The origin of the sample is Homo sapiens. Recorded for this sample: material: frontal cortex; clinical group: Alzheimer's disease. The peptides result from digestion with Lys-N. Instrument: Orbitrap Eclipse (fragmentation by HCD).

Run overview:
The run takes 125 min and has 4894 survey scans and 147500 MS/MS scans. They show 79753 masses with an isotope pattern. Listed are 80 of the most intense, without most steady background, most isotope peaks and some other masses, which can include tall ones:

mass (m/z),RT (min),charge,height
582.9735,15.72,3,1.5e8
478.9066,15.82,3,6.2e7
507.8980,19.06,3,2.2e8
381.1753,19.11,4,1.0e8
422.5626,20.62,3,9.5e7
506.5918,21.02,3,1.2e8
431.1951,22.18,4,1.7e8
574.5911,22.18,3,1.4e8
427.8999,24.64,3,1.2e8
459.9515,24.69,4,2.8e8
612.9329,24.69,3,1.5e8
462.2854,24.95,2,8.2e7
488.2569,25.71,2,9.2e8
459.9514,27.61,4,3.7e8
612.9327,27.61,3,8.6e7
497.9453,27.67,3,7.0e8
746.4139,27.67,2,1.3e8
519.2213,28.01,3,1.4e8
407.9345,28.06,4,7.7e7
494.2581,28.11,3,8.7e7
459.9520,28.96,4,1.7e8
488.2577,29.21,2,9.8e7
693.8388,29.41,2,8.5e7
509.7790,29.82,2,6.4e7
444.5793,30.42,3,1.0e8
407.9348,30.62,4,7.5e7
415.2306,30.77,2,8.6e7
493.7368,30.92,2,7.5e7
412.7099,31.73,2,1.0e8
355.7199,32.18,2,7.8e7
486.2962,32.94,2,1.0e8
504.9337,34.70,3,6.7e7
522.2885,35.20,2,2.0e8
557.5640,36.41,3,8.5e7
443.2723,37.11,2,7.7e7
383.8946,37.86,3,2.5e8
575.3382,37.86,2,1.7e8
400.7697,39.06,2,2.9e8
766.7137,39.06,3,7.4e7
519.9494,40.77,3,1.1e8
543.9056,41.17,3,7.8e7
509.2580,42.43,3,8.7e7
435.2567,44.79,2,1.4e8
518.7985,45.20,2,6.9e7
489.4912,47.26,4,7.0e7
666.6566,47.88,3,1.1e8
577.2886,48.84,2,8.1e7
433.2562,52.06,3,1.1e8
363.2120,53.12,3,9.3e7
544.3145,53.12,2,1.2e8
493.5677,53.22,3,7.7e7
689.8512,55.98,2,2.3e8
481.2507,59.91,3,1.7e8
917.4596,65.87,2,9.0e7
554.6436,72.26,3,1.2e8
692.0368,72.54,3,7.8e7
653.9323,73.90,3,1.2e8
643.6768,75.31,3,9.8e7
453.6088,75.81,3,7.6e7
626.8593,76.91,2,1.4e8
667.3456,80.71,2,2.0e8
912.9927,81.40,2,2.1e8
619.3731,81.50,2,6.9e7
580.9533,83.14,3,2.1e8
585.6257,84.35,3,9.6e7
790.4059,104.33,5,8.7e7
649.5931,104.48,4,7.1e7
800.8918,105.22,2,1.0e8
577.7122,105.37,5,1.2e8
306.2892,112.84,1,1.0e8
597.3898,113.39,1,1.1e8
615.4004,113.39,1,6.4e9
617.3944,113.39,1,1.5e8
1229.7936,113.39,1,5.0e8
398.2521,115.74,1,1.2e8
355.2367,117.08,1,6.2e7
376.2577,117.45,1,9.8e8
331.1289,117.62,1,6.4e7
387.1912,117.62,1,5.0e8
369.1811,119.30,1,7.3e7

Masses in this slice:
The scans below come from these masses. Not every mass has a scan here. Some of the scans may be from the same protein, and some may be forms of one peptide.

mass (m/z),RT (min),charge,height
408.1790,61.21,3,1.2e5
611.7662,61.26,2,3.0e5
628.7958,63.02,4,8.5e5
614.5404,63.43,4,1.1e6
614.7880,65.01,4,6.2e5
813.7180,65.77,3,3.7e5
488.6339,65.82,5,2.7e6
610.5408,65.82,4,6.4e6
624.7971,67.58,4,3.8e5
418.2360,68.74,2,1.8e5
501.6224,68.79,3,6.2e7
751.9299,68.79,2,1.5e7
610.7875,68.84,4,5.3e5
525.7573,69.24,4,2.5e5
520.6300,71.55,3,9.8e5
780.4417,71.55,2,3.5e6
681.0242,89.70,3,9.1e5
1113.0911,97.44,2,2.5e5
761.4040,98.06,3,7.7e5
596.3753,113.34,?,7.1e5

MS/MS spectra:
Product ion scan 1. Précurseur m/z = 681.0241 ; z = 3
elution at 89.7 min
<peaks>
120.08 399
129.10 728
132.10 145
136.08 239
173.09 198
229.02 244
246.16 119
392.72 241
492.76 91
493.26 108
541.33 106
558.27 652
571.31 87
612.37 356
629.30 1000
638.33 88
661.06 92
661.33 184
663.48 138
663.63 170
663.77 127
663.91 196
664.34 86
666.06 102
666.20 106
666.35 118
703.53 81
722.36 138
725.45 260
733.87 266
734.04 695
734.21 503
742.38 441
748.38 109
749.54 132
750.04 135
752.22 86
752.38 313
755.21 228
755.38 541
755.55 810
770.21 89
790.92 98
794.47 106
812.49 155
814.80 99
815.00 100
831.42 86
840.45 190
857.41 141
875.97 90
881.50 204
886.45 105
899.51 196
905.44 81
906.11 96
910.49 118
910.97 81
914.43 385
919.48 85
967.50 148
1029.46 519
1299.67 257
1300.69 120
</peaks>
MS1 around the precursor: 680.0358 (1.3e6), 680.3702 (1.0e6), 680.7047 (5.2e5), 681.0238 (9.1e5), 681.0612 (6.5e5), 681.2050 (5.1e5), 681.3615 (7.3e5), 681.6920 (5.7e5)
Annotation: 629.30 y5 | 558.27 y4 | 1029.46 y9 | 742.38 y6 | 914.43 y8 | 612.37 b6 | 725.45 b7 | 1299.67 b13 | 136.08 imm. Y | 881.50 b9-H2O | 899.51 b9 | 840.45 b17-NH3^2 | 812.49 b8 | 857.41 y7 | 541.33 b5 | 794.47 b8-H2O
Hits:
* KLAVEALSSLDGDLAGRYY, probability 99%
Source protein: Creatine kinase B-type (CKB, P12277)

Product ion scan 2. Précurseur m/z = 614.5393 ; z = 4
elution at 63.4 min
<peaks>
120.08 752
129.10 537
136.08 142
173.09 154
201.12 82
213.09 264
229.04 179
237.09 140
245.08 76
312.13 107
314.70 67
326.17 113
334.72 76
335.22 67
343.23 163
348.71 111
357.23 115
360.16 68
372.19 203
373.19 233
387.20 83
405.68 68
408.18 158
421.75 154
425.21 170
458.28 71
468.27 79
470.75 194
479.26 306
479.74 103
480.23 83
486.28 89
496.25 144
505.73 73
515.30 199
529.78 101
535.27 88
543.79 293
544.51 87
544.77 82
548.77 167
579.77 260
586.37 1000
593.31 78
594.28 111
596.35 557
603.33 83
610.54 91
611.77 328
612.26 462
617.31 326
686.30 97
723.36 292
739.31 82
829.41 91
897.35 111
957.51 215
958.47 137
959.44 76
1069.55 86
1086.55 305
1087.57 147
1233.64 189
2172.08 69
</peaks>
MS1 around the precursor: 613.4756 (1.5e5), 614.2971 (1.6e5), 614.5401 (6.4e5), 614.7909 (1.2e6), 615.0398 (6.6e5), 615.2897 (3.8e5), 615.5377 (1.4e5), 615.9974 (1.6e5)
Annotation: 120.08 imm. F | 611.77 y11^2 | 617.31 b10^2 | 479.26 b8^2 | 1086.55 b9 | 543.79 b9^2 | 723.36 b12^2 | 579.77 y11-CH4SO^2 | 957.51 b8 | 470.75 b8-NH3^2 | 1233.64 b10 | 408.18 y11^3 | 421.75 b7^2 | 173.09 y2-CH4SO | 237.09 y2 | 357.23 b6^2 | 326.17 int PDL | 348.71 b6-NH3^2 | 897.35 y8 | 535.27 b9-NH3^2 | 1069.55 b9-NH3 | 739.31 y6 | 505.73 y9^2 | 405.68 y7^2 | 360.16 int FPD
Hits:
* KLRFPAEDEFPDLSAHNNHM(+15.99)A, probability 99%
Source protein: Creatine kinase B-type (CKB, P12277)

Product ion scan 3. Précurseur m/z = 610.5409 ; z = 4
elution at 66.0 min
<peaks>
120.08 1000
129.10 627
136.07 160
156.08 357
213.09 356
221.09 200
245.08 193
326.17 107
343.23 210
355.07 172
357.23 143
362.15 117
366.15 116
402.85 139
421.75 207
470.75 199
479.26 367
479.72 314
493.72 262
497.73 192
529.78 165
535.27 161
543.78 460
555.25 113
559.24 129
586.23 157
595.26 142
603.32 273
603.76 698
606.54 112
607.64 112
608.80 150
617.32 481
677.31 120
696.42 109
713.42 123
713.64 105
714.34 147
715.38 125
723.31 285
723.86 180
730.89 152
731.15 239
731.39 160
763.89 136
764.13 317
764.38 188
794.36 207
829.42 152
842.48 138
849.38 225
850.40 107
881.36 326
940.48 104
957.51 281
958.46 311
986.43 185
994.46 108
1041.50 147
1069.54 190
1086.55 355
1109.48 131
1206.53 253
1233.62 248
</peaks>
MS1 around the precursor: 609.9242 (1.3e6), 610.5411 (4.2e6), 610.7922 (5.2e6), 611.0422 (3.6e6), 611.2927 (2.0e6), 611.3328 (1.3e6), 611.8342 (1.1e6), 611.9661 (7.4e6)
Compared with scan 2, this peptide measures about 15.99 Da lighter. Shared peaks include scan 2's b6^2, b7^2, b8, b8^2, b9, b9^2, b10 and b10^2. Moved by the same mass, divided by the ion's charge: that scan's y2 to 221.09, y8 to 881.36, y9^2 to 497.73, y11^2 to 603.76, y11^3 to 402.85.
Annotation: 120.08 imm. F | 603.76 y11^2 | 617.32 b10^2 | 543.78 b9^2 | 479.26 b8^2 | 213.09 int PD | 1086.55 b9 | 881.36 y8 | 957.51 b8 | 1206.53 y11 | 1233.62 b10 | 421.75 b7^2 | 221.09 y2 | 470.75 b8-NH3^2 | 245.08 int ED | 497.73 y9^2 | 1069.54 b9-NH3 | 535.27 b9-NH3^2 | 586.23 y5 | 608.80 b10-NH3^2 | 1041.50 b18^2 | 357.23 b6^2 | 595.26 y11-NH3^2 | 402.85 y11^3 | 842.48 b7 | 1109.48 y10 | 677.31 y12^2 | 362.15 y6^2 | 366.15 int HNN | 555.25 y10^2 | 696.42 b6-NH3 | 994.46 y9 | 326.17 int PDL | 940.48 b8-NH3
Hits:
* KLRFPAEDEFPDLSAHNNHMA, probability 99%
Source protein: Creatine kinase B-type (CKB, P12277)

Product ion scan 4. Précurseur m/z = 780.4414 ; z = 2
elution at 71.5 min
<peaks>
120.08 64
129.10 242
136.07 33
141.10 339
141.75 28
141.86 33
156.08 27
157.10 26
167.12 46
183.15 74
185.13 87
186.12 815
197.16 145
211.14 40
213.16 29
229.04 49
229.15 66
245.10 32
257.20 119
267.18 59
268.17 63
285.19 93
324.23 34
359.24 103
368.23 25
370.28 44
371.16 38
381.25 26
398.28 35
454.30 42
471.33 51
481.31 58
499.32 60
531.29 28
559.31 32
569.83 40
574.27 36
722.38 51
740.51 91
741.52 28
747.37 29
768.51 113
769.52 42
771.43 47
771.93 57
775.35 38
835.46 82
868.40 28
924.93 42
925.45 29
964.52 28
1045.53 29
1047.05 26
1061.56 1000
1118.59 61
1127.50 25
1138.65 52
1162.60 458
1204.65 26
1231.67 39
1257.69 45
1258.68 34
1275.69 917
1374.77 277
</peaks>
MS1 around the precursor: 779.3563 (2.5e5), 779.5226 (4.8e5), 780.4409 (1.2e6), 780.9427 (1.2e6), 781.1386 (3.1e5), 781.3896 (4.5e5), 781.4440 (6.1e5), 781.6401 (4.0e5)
Annotation: 1061.56 y9 | 1275.69 y11 | 186.12 b1 | 1162.60 y10 | 1374.77 y12 | 257.20 a2 | 359.24 y3 | 285.19 b2 | 835.46 y7 | 268.17 b2-NH3 | 499.32 b4 | 267.18 b2-H2O | 481.31 b4-H2O | 771.93 precursor-NH3^2 | 471.33 a4 | 722.38 y6 | 771.43 precursor-H2O^2 | 1257.69 y11-H2O | 370.28 a3 | 398.28 b3 | 1258.68 y11-NH3 | 136.07 imm. Y | 559.31 y5 | 213.16 int VL | 964.52 y8 | 531.29 y9^2 | 381.25 b3-NH3
Hits:
* (+57.02)-KVLTPELYAELRA, probability 60%
* K(+57.02)VLTPELYAELRA, probability 30%
The peaks do not settle the modification site.
Source protein: Creatine kinase B-type (CKB, P12277)

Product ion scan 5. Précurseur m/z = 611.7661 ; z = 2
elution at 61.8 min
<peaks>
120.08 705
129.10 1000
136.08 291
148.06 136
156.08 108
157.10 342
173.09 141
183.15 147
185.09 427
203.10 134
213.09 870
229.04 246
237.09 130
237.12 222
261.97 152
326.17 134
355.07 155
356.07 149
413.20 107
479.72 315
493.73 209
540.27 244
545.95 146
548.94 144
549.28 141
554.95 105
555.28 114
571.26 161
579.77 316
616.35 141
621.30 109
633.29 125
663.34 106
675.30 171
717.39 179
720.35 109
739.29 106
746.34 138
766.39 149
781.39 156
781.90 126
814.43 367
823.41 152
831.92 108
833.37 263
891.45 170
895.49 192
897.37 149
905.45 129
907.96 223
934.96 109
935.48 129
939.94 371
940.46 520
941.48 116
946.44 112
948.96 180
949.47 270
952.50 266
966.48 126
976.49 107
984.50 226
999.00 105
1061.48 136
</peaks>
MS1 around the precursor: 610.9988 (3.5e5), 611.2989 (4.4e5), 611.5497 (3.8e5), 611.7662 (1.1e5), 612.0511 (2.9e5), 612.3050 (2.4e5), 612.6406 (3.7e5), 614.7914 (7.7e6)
Annotation: 213.09 b2 | 185.09 a2 | 579.77 precursor-CH4SO^2 | 833.37 y8-CH4SO | 493.73 b9^2 | 675.30 y6-CH4SO | 897.37 y8 | 173.09 y2-CH4SO | 1061.48 y10-CH4SO | 326.17 b3 | 237.09 y2 | 621.30 b6 | 413.20 b4 | 739.29 y6
Hits:
* PDLSAHNNHM(+15.99)A, probability 99%
Source protein: Creatine kinase B-type (CKB, P12277)

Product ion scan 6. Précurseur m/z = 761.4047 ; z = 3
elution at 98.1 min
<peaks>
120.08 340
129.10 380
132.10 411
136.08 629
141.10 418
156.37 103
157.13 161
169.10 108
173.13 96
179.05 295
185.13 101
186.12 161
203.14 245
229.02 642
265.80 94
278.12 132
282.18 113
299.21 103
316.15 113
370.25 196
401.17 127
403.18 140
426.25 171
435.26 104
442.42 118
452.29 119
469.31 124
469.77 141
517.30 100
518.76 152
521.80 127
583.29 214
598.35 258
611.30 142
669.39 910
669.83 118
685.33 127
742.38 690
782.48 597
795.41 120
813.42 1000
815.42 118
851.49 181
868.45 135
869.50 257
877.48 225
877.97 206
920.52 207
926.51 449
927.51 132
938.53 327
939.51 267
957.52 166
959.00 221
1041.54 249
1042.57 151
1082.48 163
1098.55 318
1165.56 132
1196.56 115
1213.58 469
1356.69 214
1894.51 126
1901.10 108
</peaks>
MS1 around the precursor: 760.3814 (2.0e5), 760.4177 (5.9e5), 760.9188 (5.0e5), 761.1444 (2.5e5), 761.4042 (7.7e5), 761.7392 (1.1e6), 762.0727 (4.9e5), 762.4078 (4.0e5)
Annotation: 813.42 y7 | 669.39 b6 | 742.38 y6 | 136.08 imm. Y | 782.48 b7 | 1213.58 y11 | 926.51 y8 | 141.10 b2-H2O^2 | 132.10 y1 | 938.53 b9-H2O | 1098.55 y10 | 939.51 b9-NH3 | 598.35 b5 | 869.50 b8 | 1041.54 y9 | 203.14 y2 | 877.48 b17^2 | 959.00 b18^2 | 1356.69 b13 | 370.25 b3 | 851.49 b8-H2O | 426.25 b8-H2O^2 | 186.12 b1 | 469.77 b9-H2O^2 | 403.18 int SSLD | 401.17 int LDGD | 469.31 b4 | 452.29 b4-NH3 | 1196.56 y11-NH3 | 282.18 b2-NH3 | 316.15 int SLD | 435.26 b8^2 | 299.21 b2 | 185.13 y2-H2O
Hits:
* (+57.02)-KLAVEALSSLDGDLAGRYYAL, probability 85%
* K(+57.02)LAVEALSSLDGDLAGRYYAL, probability 5%
The peaks do not settle the modification site.
Source protein: Creatine kinase B-type (CKB, P12277)

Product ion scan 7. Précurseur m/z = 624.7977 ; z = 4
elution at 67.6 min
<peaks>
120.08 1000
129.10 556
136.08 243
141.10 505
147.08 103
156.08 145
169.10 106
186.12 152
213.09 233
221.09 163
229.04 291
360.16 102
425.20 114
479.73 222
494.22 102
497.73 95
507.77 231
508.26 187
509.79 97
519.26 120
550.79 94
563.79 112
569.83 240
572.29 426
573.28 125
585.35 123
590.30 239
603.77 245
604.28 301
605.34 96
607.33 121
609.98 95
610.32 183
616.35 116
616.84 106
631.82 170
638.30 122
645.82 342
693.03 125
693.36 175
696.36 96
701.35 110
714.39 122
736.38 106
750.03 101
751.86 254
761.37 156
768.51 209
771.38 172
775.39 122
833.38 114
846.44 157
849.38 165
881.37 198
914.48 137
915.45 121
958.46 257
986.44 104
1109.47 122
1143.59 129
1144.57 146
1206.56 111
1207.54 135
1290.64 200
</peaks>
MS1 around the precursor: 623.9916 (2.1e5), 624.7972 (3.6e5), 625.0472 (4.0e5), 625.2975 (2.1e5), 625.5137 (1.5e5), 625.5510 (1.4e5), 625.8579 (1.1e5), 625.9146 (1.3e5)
Annotation: 120.08 imm. F | 141.10 b2-H2O^2 | 572.29 b9^2 | 645.82 b10^2 | 751.86 b12^2 | 603.77 y11^2 | 507.77 b8^2 | 1290.64 b10 | 881.37 y8 | 221.09 y2 | 186.12 b1 | 585.35 b4-NH3 | 1109.47 y10 | 497.73 y9^2
Hits:
* (+57.02)-KLRFPAEDEFPDLSAHNNHMA, probability 15%
* K(+57.02)LRFPAEDEFPDLSAHNNHMA, probability 10%
* KLRFPAED(+57.02)EFPDLSAHNNHMA, probability 5%
* KLRFPAE(+57.02)DEFPDLSAHNNHMA, probability 5%
* none of these, probability 65%
The peaks do not settle the modification site.
Source protein: Creatine kinase B-type (CKB, P12277), if the peptide is right

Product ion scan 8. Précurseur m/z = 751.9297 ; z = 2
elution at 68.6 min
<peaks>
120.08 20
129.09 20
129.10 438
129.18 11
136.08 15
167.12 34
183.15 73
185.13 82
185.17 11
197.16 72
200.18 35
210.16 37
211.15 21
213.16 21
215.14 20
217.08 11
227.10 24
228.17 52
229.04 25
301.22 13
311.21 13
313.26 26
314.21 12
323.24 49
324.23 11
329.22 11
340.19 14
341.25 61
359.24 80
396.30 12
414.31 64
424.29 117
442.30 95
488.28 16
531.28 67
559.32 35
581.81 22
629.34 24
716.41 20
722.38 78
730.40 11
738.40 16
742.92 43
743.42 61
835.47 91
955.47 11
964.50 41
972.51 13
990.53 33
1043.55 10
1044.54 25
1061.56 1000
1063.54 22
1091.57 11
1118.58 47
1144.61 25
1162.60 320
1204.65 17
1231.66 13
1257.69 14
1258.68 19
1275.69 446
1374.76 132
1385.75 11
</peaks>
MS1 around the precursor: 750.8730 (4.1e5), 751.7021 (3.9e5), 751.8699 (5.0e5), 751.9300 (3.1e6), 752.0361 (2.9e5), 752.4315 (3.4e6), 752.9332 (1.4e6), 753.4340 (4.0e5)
Annotation: 1061.56 y9 | 1275.69 y11 | 1162.60 y10 | 1374.76 y12 | 424.29 b4-H2O | 442.30 b4 | 835.47 y7 | 359.24 y3 | 722.38 y6 | 531.28 y9^2 | 414.31 a4 | 341.25 b3 | 743.42 precursor-NH3^2 | 228.17 b2 | 323.24 b3-H2O | 742.92 precursor-H2O^2 | 964.50 y8 | 210.16 b2-H2O | 559.32 y5 | 200.18 a2 | 313.26 a3 | 1044.54 y9-NH3 | 1144.61 b10 | 629.34 y11-H2O^2 | 227.10 int PE | 581.81 y10^2 | 213.16 int VL | 211.15 b2-NH3 | 488.28 y4 | 136.08 imm. Y | 340.19 int PEL | 185.17 int VL-CO | 324.23 b3-NH3 | 1043.55 y9-H2O
Hits:
* KVLTPELYAELRA, probability 99%
Source protein: Creatine kinase B-type (CKB, P12277)

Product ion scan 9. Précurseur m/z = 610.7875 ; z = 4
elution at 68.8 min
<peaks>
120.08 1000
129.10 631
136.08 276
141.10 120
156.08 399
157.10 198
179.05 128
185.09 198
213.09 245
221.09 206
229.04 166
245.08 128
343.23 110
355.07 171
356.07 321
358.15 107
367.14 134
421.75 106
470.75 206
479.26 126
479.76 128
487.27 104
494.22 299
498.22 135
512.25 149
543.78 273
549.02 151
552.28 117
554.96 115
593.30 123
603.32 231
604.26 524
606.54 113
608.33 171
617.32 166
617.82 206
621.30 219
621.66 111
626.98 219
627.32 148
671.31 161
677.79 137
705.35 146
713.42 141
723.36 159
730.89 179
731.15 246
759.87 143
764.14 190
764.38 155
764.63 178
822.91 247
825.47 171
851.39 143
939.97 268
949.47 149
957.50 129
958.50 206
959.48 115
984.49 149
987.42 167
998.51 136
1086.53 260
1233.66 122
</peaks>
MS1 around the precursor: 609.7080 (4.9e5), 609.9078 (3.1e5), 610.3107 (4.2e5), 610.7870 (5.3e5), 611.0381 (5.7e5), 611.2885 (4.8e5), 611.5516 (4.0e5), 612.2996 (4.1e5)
Compared with scan 3, this peptide measures about 0.99 Da heavier. Shared peaks include that scan's b7^2, b8, b8^2, b9^2, b10^2 and y2. Moved by the same mass, divided by the ion's charge: that scan's y9^2 to 498.22, y11^2 to 604.26, y12^2 to 677.79.
Annotation: 120.08 imm. F | 604.26 y11^2 | 543.78 b9^2 | 621.30 int PDLSAH | 221.09 y2 | 617.82 b10^2 iso1 | 470.75 b8-NH3^2 | 825.47 b7-NH3 | 617.32 b10^2 | 723.36 b12^2 | 984.49 b17^2 | 677.79 y12^2 | 498.22 y9^2 | 957.50 b8 | 479.76 b8^2 iso1 | 479.26 b8^2 | 606.54 precursor-NH3^4 | 358.15 y3 | 421.75 b7^2
Hits:
* KLRFPAEDEFPDLSAHNN(+0.98)HMA, probability 50%
* KLRFPAEDEFPDLSAHN(+0.98)NHMA, probability 35%
* none of these, probability 15%
The peaks do not settle the modification site.
Source protein: Creatine kinase B-type (CKB, P12277)

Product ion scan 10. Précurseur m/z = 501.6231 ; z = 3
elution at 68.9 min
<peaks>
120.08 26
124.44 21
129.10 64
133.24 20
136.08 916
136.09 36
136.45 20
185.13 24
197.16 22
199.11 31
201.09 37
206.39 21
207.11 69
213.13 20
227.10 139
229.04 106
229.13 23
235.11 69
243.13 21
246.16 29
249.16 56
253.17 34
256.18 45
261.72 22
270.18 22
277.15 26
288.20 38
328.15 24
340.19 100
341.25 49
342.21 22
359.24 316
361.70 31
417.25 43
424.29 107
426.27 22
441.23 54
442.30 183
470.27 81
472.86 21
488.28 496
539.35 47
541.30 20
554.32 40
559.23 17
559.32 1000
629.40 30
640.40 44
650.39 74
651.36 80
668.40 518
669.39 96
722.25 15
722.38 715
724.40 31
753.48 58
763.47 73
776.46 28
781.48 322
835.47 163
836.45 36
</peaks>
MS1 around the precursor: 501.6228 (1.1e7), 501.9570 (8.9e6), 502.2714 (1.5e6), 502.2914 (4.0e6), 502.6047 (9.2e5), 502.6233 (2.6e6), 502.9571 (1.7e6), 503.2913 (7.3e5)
The same neutral mass as scan 8, in a different charge state and at about the same time. The peaks in common include that scan's b3, b4, y3, y4, y5, y6 and y7.
Annotation: 559.32 y5 | 136.08 imm. Y | 722.38 y6 | 668.40 b6 | 488.28 y4 | 781.48 b7 | 359.24 y3 | 442.30 b4 | 835.47 y7 | 227.10 int PE | 424.29 b4-H2O | 340.19 int PEL | 470.27 y4-H2O | 650.39 b6-H2O | 763.47 b7-H2O | 207.11 int YA-CO | 235.11 int YA | 753.48 a7 | 249.16 int LY-CO | 441.23 int LTPE | 341.25 b3 | 539.35 b5 | 640.40 a6 | 201.09 int AE | 199.11 int TP | 361.70 y6^2 | 246.16 y2 | 277.15 int LY | 328.15 int TPE | 229.13 y2-NH3 | 270.18 b5^2 | 342.21 y3-NH3 | 243.13 int EL
Hits:
* KVLTPELYAELRA, probability 99%
Source protein: Creatine kinase B-type (CKB, P12277)

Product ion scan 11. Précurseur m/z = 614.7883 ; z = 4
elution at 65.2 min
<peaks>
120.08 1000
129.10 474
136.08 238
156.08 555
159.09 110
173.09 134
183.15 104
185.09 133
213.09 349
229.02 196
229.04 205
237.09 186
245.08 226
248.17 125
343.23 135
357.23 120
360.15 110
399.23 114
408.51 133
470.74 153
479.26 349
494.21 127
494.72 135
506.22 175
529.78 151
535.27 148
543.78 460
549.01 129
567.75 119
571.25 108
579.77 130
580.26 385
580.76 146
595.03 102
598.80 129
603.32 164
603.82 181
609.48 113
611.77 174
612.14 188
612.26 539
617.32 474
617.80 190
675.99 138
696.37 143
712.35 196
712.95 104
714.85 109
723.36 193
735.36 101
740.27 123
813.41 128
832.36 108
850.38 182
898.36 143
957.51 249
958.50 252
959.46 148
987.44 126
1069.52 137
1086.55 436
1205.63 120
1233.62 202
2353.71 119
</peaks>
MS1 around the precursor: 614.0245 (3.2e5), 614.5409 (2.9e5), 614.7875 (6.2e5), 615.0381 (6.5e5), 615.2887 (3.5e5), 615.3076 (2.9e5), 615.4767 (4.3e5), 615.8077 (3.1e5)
Annotation: 120.08 imm. F | 612.26 y11^2 | 617.32 b10^2 | 543.78 b9^2 | 1086.55 b9 | 479.26 b8^2 | 213.09 int PD | 957.51 b8 | 245.08 int ED | 1233.62 b10 | 723.36 b12^2 | 237.09 y2 | 506.22 y9^2 | 470.74 b8-NH3^2 | 535.27 b9-NH3^2 | 898.36 y8 | 1069.52 b9-NH3 | 173.09 y2-CH4SO | 185.09 int PD-CO | 408.51 y11^3 | 740.27 y6 | 357.23 b6^2 | 1205.63 a10 | 360.15 int FPD | 714.85 b12-NH3^2
Hits:
* KLRFPAEDEFPDLSAHN(+0.98)NHM(+15.99)A, probability 45%
* KLRFPAEDEFPDLSAHNN(+0.98)HM(+15.99)A, probability 45%
The peaks do not settle the modification site.
Source protein: Creatine kinase B-type (CKB, P12277)

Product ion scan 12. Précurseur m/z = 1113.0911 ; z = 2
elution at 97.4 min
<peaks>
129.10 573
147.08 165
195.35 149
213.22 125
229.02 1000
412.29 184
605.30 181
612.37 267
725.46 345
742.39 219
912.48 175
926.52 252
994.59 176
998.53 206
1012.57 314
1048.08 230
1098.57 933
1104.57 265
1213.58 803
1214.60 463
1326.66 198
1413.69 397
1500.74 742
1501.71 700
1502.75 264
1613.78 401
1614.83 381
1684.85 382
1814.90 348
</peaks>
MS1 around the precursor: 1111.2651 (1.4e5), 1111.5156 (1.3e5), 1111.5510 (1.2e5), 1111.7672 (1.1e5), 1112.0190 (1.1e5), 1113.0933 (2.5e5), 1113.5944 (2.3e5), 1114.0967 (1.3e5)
Relative to scan 6, the neutral mass is about 57.02 Da lighter. Shared peaks include scan 6's y6, y8, y10 and y11. Moved by the same mass: that scan's b4 to 412.29, b6 to 612.37, b7 to 725.46.
Annotation: 1098.57 y10 | 1213.58 y11 | 1500.74 y14 | 1413.69 y13 | 1684.85 y16 | 725.46 b7 | 612.37 b6 | 1104.57 precursor-NH3^2 | 926.52 y8 | 742.39 y6 | 1326.66 y12 | 412.29 b4 | 994.59 b10-H2O
Hits:
* KLAVEALSSLDGDLAGRYYAL, probability 99%
Source protein: Creatine kinase B-type (CKB, P12277)

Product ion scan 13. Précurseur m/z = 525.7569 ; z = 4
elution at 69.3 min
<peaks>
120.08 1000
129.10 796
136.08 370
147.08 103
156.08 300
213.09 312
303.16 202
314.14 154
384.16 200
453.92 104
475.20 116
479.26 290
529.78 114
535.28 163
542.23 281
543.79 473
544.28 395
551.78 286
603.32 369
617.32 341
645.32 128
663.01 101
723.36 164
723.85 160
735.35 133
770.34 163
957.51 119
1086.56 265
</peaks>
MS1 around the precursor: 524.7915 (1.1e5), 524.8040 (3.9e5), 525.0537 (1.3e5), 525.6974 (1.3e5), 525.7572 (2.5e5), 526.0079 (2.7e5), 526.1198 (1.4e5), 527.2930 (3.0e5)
Against scan 3, this peptide measures about 339.14 Da lighter. Shared peaks include scan 3's b8, b8^2, b9, b9^2 and b10^2. Moved by the same mass: scan 3's y8 to 542.23 (y5 here), y10 to 770.34 (y7 here).
Annotation: 120.08 imm. F | 543.79 b9^2 | 617.32 b10^2 | 213.09 int PD | 479.26 b8^2 | 542.23 y5 | 1086.56 b9 | 384.16 y3 | 723.36 b12^2 | 535.28 b9-NH3^2 | 770.34 y7 | 957.51 b8
Hits:
* KLRFPAEDEFPDLSAHNN, probability 90%
Source protein: Creatine kinase B-type (CKB, P12277)

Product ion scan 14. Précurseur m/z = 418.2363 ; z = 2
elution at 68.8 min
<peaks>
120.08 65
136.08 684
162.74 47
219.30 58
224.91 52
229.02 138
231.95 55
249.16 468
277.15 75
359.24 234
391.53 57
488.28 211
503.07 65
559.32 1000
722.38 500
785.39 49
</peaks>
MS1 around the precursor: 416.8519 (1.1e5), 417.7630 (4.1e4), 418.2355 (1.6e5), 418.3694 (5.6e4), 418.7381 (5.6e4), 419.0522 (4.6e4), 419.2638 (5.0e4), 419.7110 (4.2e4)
Relative to scan 8, the neutral mass is about 667.39 Da lighter. Recurring here: scan 8's y3, y4, y5 and y6.
Annotation: 559.32 y5 | 136.08 imm. Y | 722.38 y6 | 249.16 a2 | 359.24 y3 | 488.28 y4 | 277.15 b2
Hits:
* LYAELRA, probability 99%
Source protein: Creatine kinase B-type (CKB, P12277)

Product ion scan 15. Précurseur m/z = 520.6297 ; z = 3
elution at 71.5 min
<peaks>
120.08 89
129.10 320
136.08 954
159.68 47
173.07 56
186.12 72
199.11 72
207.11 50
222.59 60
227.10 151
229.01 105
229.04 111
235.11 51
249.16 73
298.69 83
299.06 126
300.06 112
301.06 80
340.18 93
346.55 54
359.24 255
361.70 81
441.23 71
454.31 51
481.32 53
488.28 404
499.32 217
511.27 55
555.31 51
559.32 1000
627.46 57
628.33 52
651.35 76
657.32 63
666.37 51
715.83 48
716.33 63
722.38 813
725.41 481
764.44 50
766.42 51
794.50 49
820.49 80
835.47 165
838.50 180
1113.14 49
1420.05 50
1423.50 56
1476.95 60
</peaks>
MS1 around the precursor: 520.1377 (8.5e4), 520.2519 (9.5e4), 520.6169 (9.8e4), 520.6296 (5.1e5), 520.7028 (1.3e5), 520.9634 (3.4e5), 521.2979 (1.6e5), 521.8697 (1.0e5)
Compared with scan 10, this peptide measures about 57.02 Da heavier. Recurring here: that scan's y3, y4, y5, y6 and y7. Moved by the same mass, divided by the ion's charge: scan 10's b4 to 499.32, b5^2 to 298.69, b6 to 725.41, b7 to 838.50.
Annotation: 559.32 y5 | 136.08 imm. Y | 722.38 y6 | 725.41 b6 | 488.28 y4 | 359.24 y3 | 499.32 b4 | 838.50 b7 | 835.47 y7 | 227.10 int PE | 340.18 int PEL | 298.69 b5^2 | 820.49 b7-H2O | 199.11 int TP | 186.12 b1 | 441.23 int LTPE | 481.32 b4-H2O | 235.11 int YA | 207.11 int YA-CO
Hits:
* (+57.02)-KVLTPELYAELRA, probability 60%
* K(+57.02)VLTPELYAELRA, probability 20%
* none of these, probability 20%
The peaks do not settle the modification site.
Source protein: Creatine kinase B-type (CKB, P12277), if the peptide is right

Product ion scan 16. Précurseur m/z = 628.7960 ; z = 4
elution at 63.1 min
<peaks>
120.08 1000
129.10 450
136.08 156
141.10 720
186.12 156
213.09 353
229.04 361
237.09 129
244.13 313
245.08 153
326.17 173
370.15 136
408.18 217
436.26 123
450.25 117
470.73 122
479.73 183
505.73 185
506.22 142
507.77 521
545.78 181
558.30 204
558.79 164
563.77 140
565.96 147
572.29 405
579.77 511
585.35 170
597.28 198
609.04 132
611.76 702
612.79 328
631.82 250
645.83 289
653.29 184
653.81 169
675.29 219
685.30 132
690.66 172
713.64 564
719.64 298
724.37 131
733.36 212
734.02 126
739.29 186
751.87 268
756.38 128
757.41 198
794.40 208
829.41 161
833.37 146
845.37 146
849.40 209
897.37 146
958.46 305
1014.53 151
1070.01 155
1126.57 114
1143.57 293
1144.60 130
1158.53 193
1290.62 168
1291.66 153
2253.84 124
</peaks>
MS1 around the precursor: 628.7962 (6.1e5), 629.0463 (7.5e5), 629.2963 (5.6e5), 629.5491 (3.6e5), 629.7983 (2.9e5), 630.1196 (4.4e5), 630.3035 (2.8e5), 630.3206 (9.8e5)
Annotation: 120.08 imm. F | 141.10 b2-H2O^2 | 611.76 y11^2 | 507.77 b8^2 | 579.77 y11-CH4SO^2 | 572.29 b9^2 | 213.09 int PD | 612.79 precursor-CH4SO^4 | 1143.57 b9 | 645.83 b10^2 | 751.87 b12^2 | 675.29 y6-CH4SO | 408.18 y11^3 | 1158.53 y11-CH4SO | 739.29 y6 | 505.73 y9^2 | 585.35 b4-NH3 | 1290.62 b10 | 1070.01 b18^2 | 245.08 int ED | 1014.53 b8 | 897.37 y8 | 833.37 y8-CH4SO | 563.77 b9-NH3^2 | 370.15 y6^2 | 685.30 y12^2 | 237.09 y2 | 450.25 b7^2 | 1126.57 b9-NH3
Hits:
* K(+57.02)LRFPAEDEFPDLSAHNNHM(+15.99)A, probability 30%
* KLRFPAE(+57.02)DEFPDLSAHNNHM(+15.99)A, probability 20%
* (+57.02)-KLRFPAEDEFPDLSAHNNHM(+15.99)A, probability 15%
* none of these, probability 35%
The peaks do not settle the modification site.
Source protein: Creatine kinase B-type (CKB, P12277), if the peptide is right

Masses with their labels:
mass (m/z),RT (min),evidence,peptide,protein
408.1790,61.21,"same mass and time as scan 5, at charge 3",PDLSAHNNHM(+15.99)A,CKB
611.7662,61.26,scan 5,PDLSAHNNHM(+15.99)A,CKB
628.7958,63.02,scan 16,K(+57.02)LRFPAEDEFPDLSAHNNHM(+15.99)A (only a guess),"CKB, if the peptide is right"
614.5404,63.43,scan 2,KLRFPAEDEFPDLSAHNNHM(+15.99)A,CKB
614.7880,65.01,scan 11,KLRFPAEDEFPDLSAHN(+0.98)NHM(+15.99)A (site uncertain),CKB
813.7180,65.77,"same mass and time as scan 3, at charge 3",KLRFPAEDEFPDLSAHNNHMA,CKB
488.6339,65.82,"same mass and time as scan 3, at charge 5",KLRFPAEDEFPDLSAHNNHMA,CKB
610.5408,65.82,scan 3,KLRFPAEDEFPDLSAHNNHMA,CKB
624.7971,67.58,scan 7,(+57.02)-KLRFPAEDEFPDLSAHNNHMA (only a guess),"CKB, if the peptide is right"
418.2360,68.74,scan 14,LYAELRA,CKB
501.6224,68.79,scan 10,KVLTPELYAELRA,CKB
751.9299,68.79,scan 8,KVLTPELYAELRA,CKB
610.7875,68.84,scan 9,KLRFPAEDEFPDLSAHNN(+0.98)HMA (site uncertain),CKB
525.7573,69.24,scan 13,KLRFPAEDEFPDLSAHNN,CKB
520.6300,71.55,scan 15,(+57.02)-KVLTPELYAELRA (uncertain),"CKB, if the peptide is right"
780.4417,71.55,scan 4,(+57.02)-KVLTPELYAELRA (site uncertain),CKB
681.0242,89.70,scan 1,KLAVEALSSLDGDLAGRYY,CKB
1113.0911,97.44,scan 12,KLAVEALSSLDGDLAGRYYAL,CKB
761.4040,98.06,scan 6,(+57.02)-KLAVEALSSLDGDLAGRYYAL (site uncertain),CKB
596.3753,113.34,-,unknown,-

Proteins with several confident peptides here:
- Scans 1, 2, 3, 4, 5, 6, 8, 9, 10, 11, 12, 13 and 14: 7 peptides of Creatine kinase B-type (CKB, P12277). These scans cover residues 11-44 and 156-176 of its 381 residues. Scans 7, 15 and 16 may belong here too.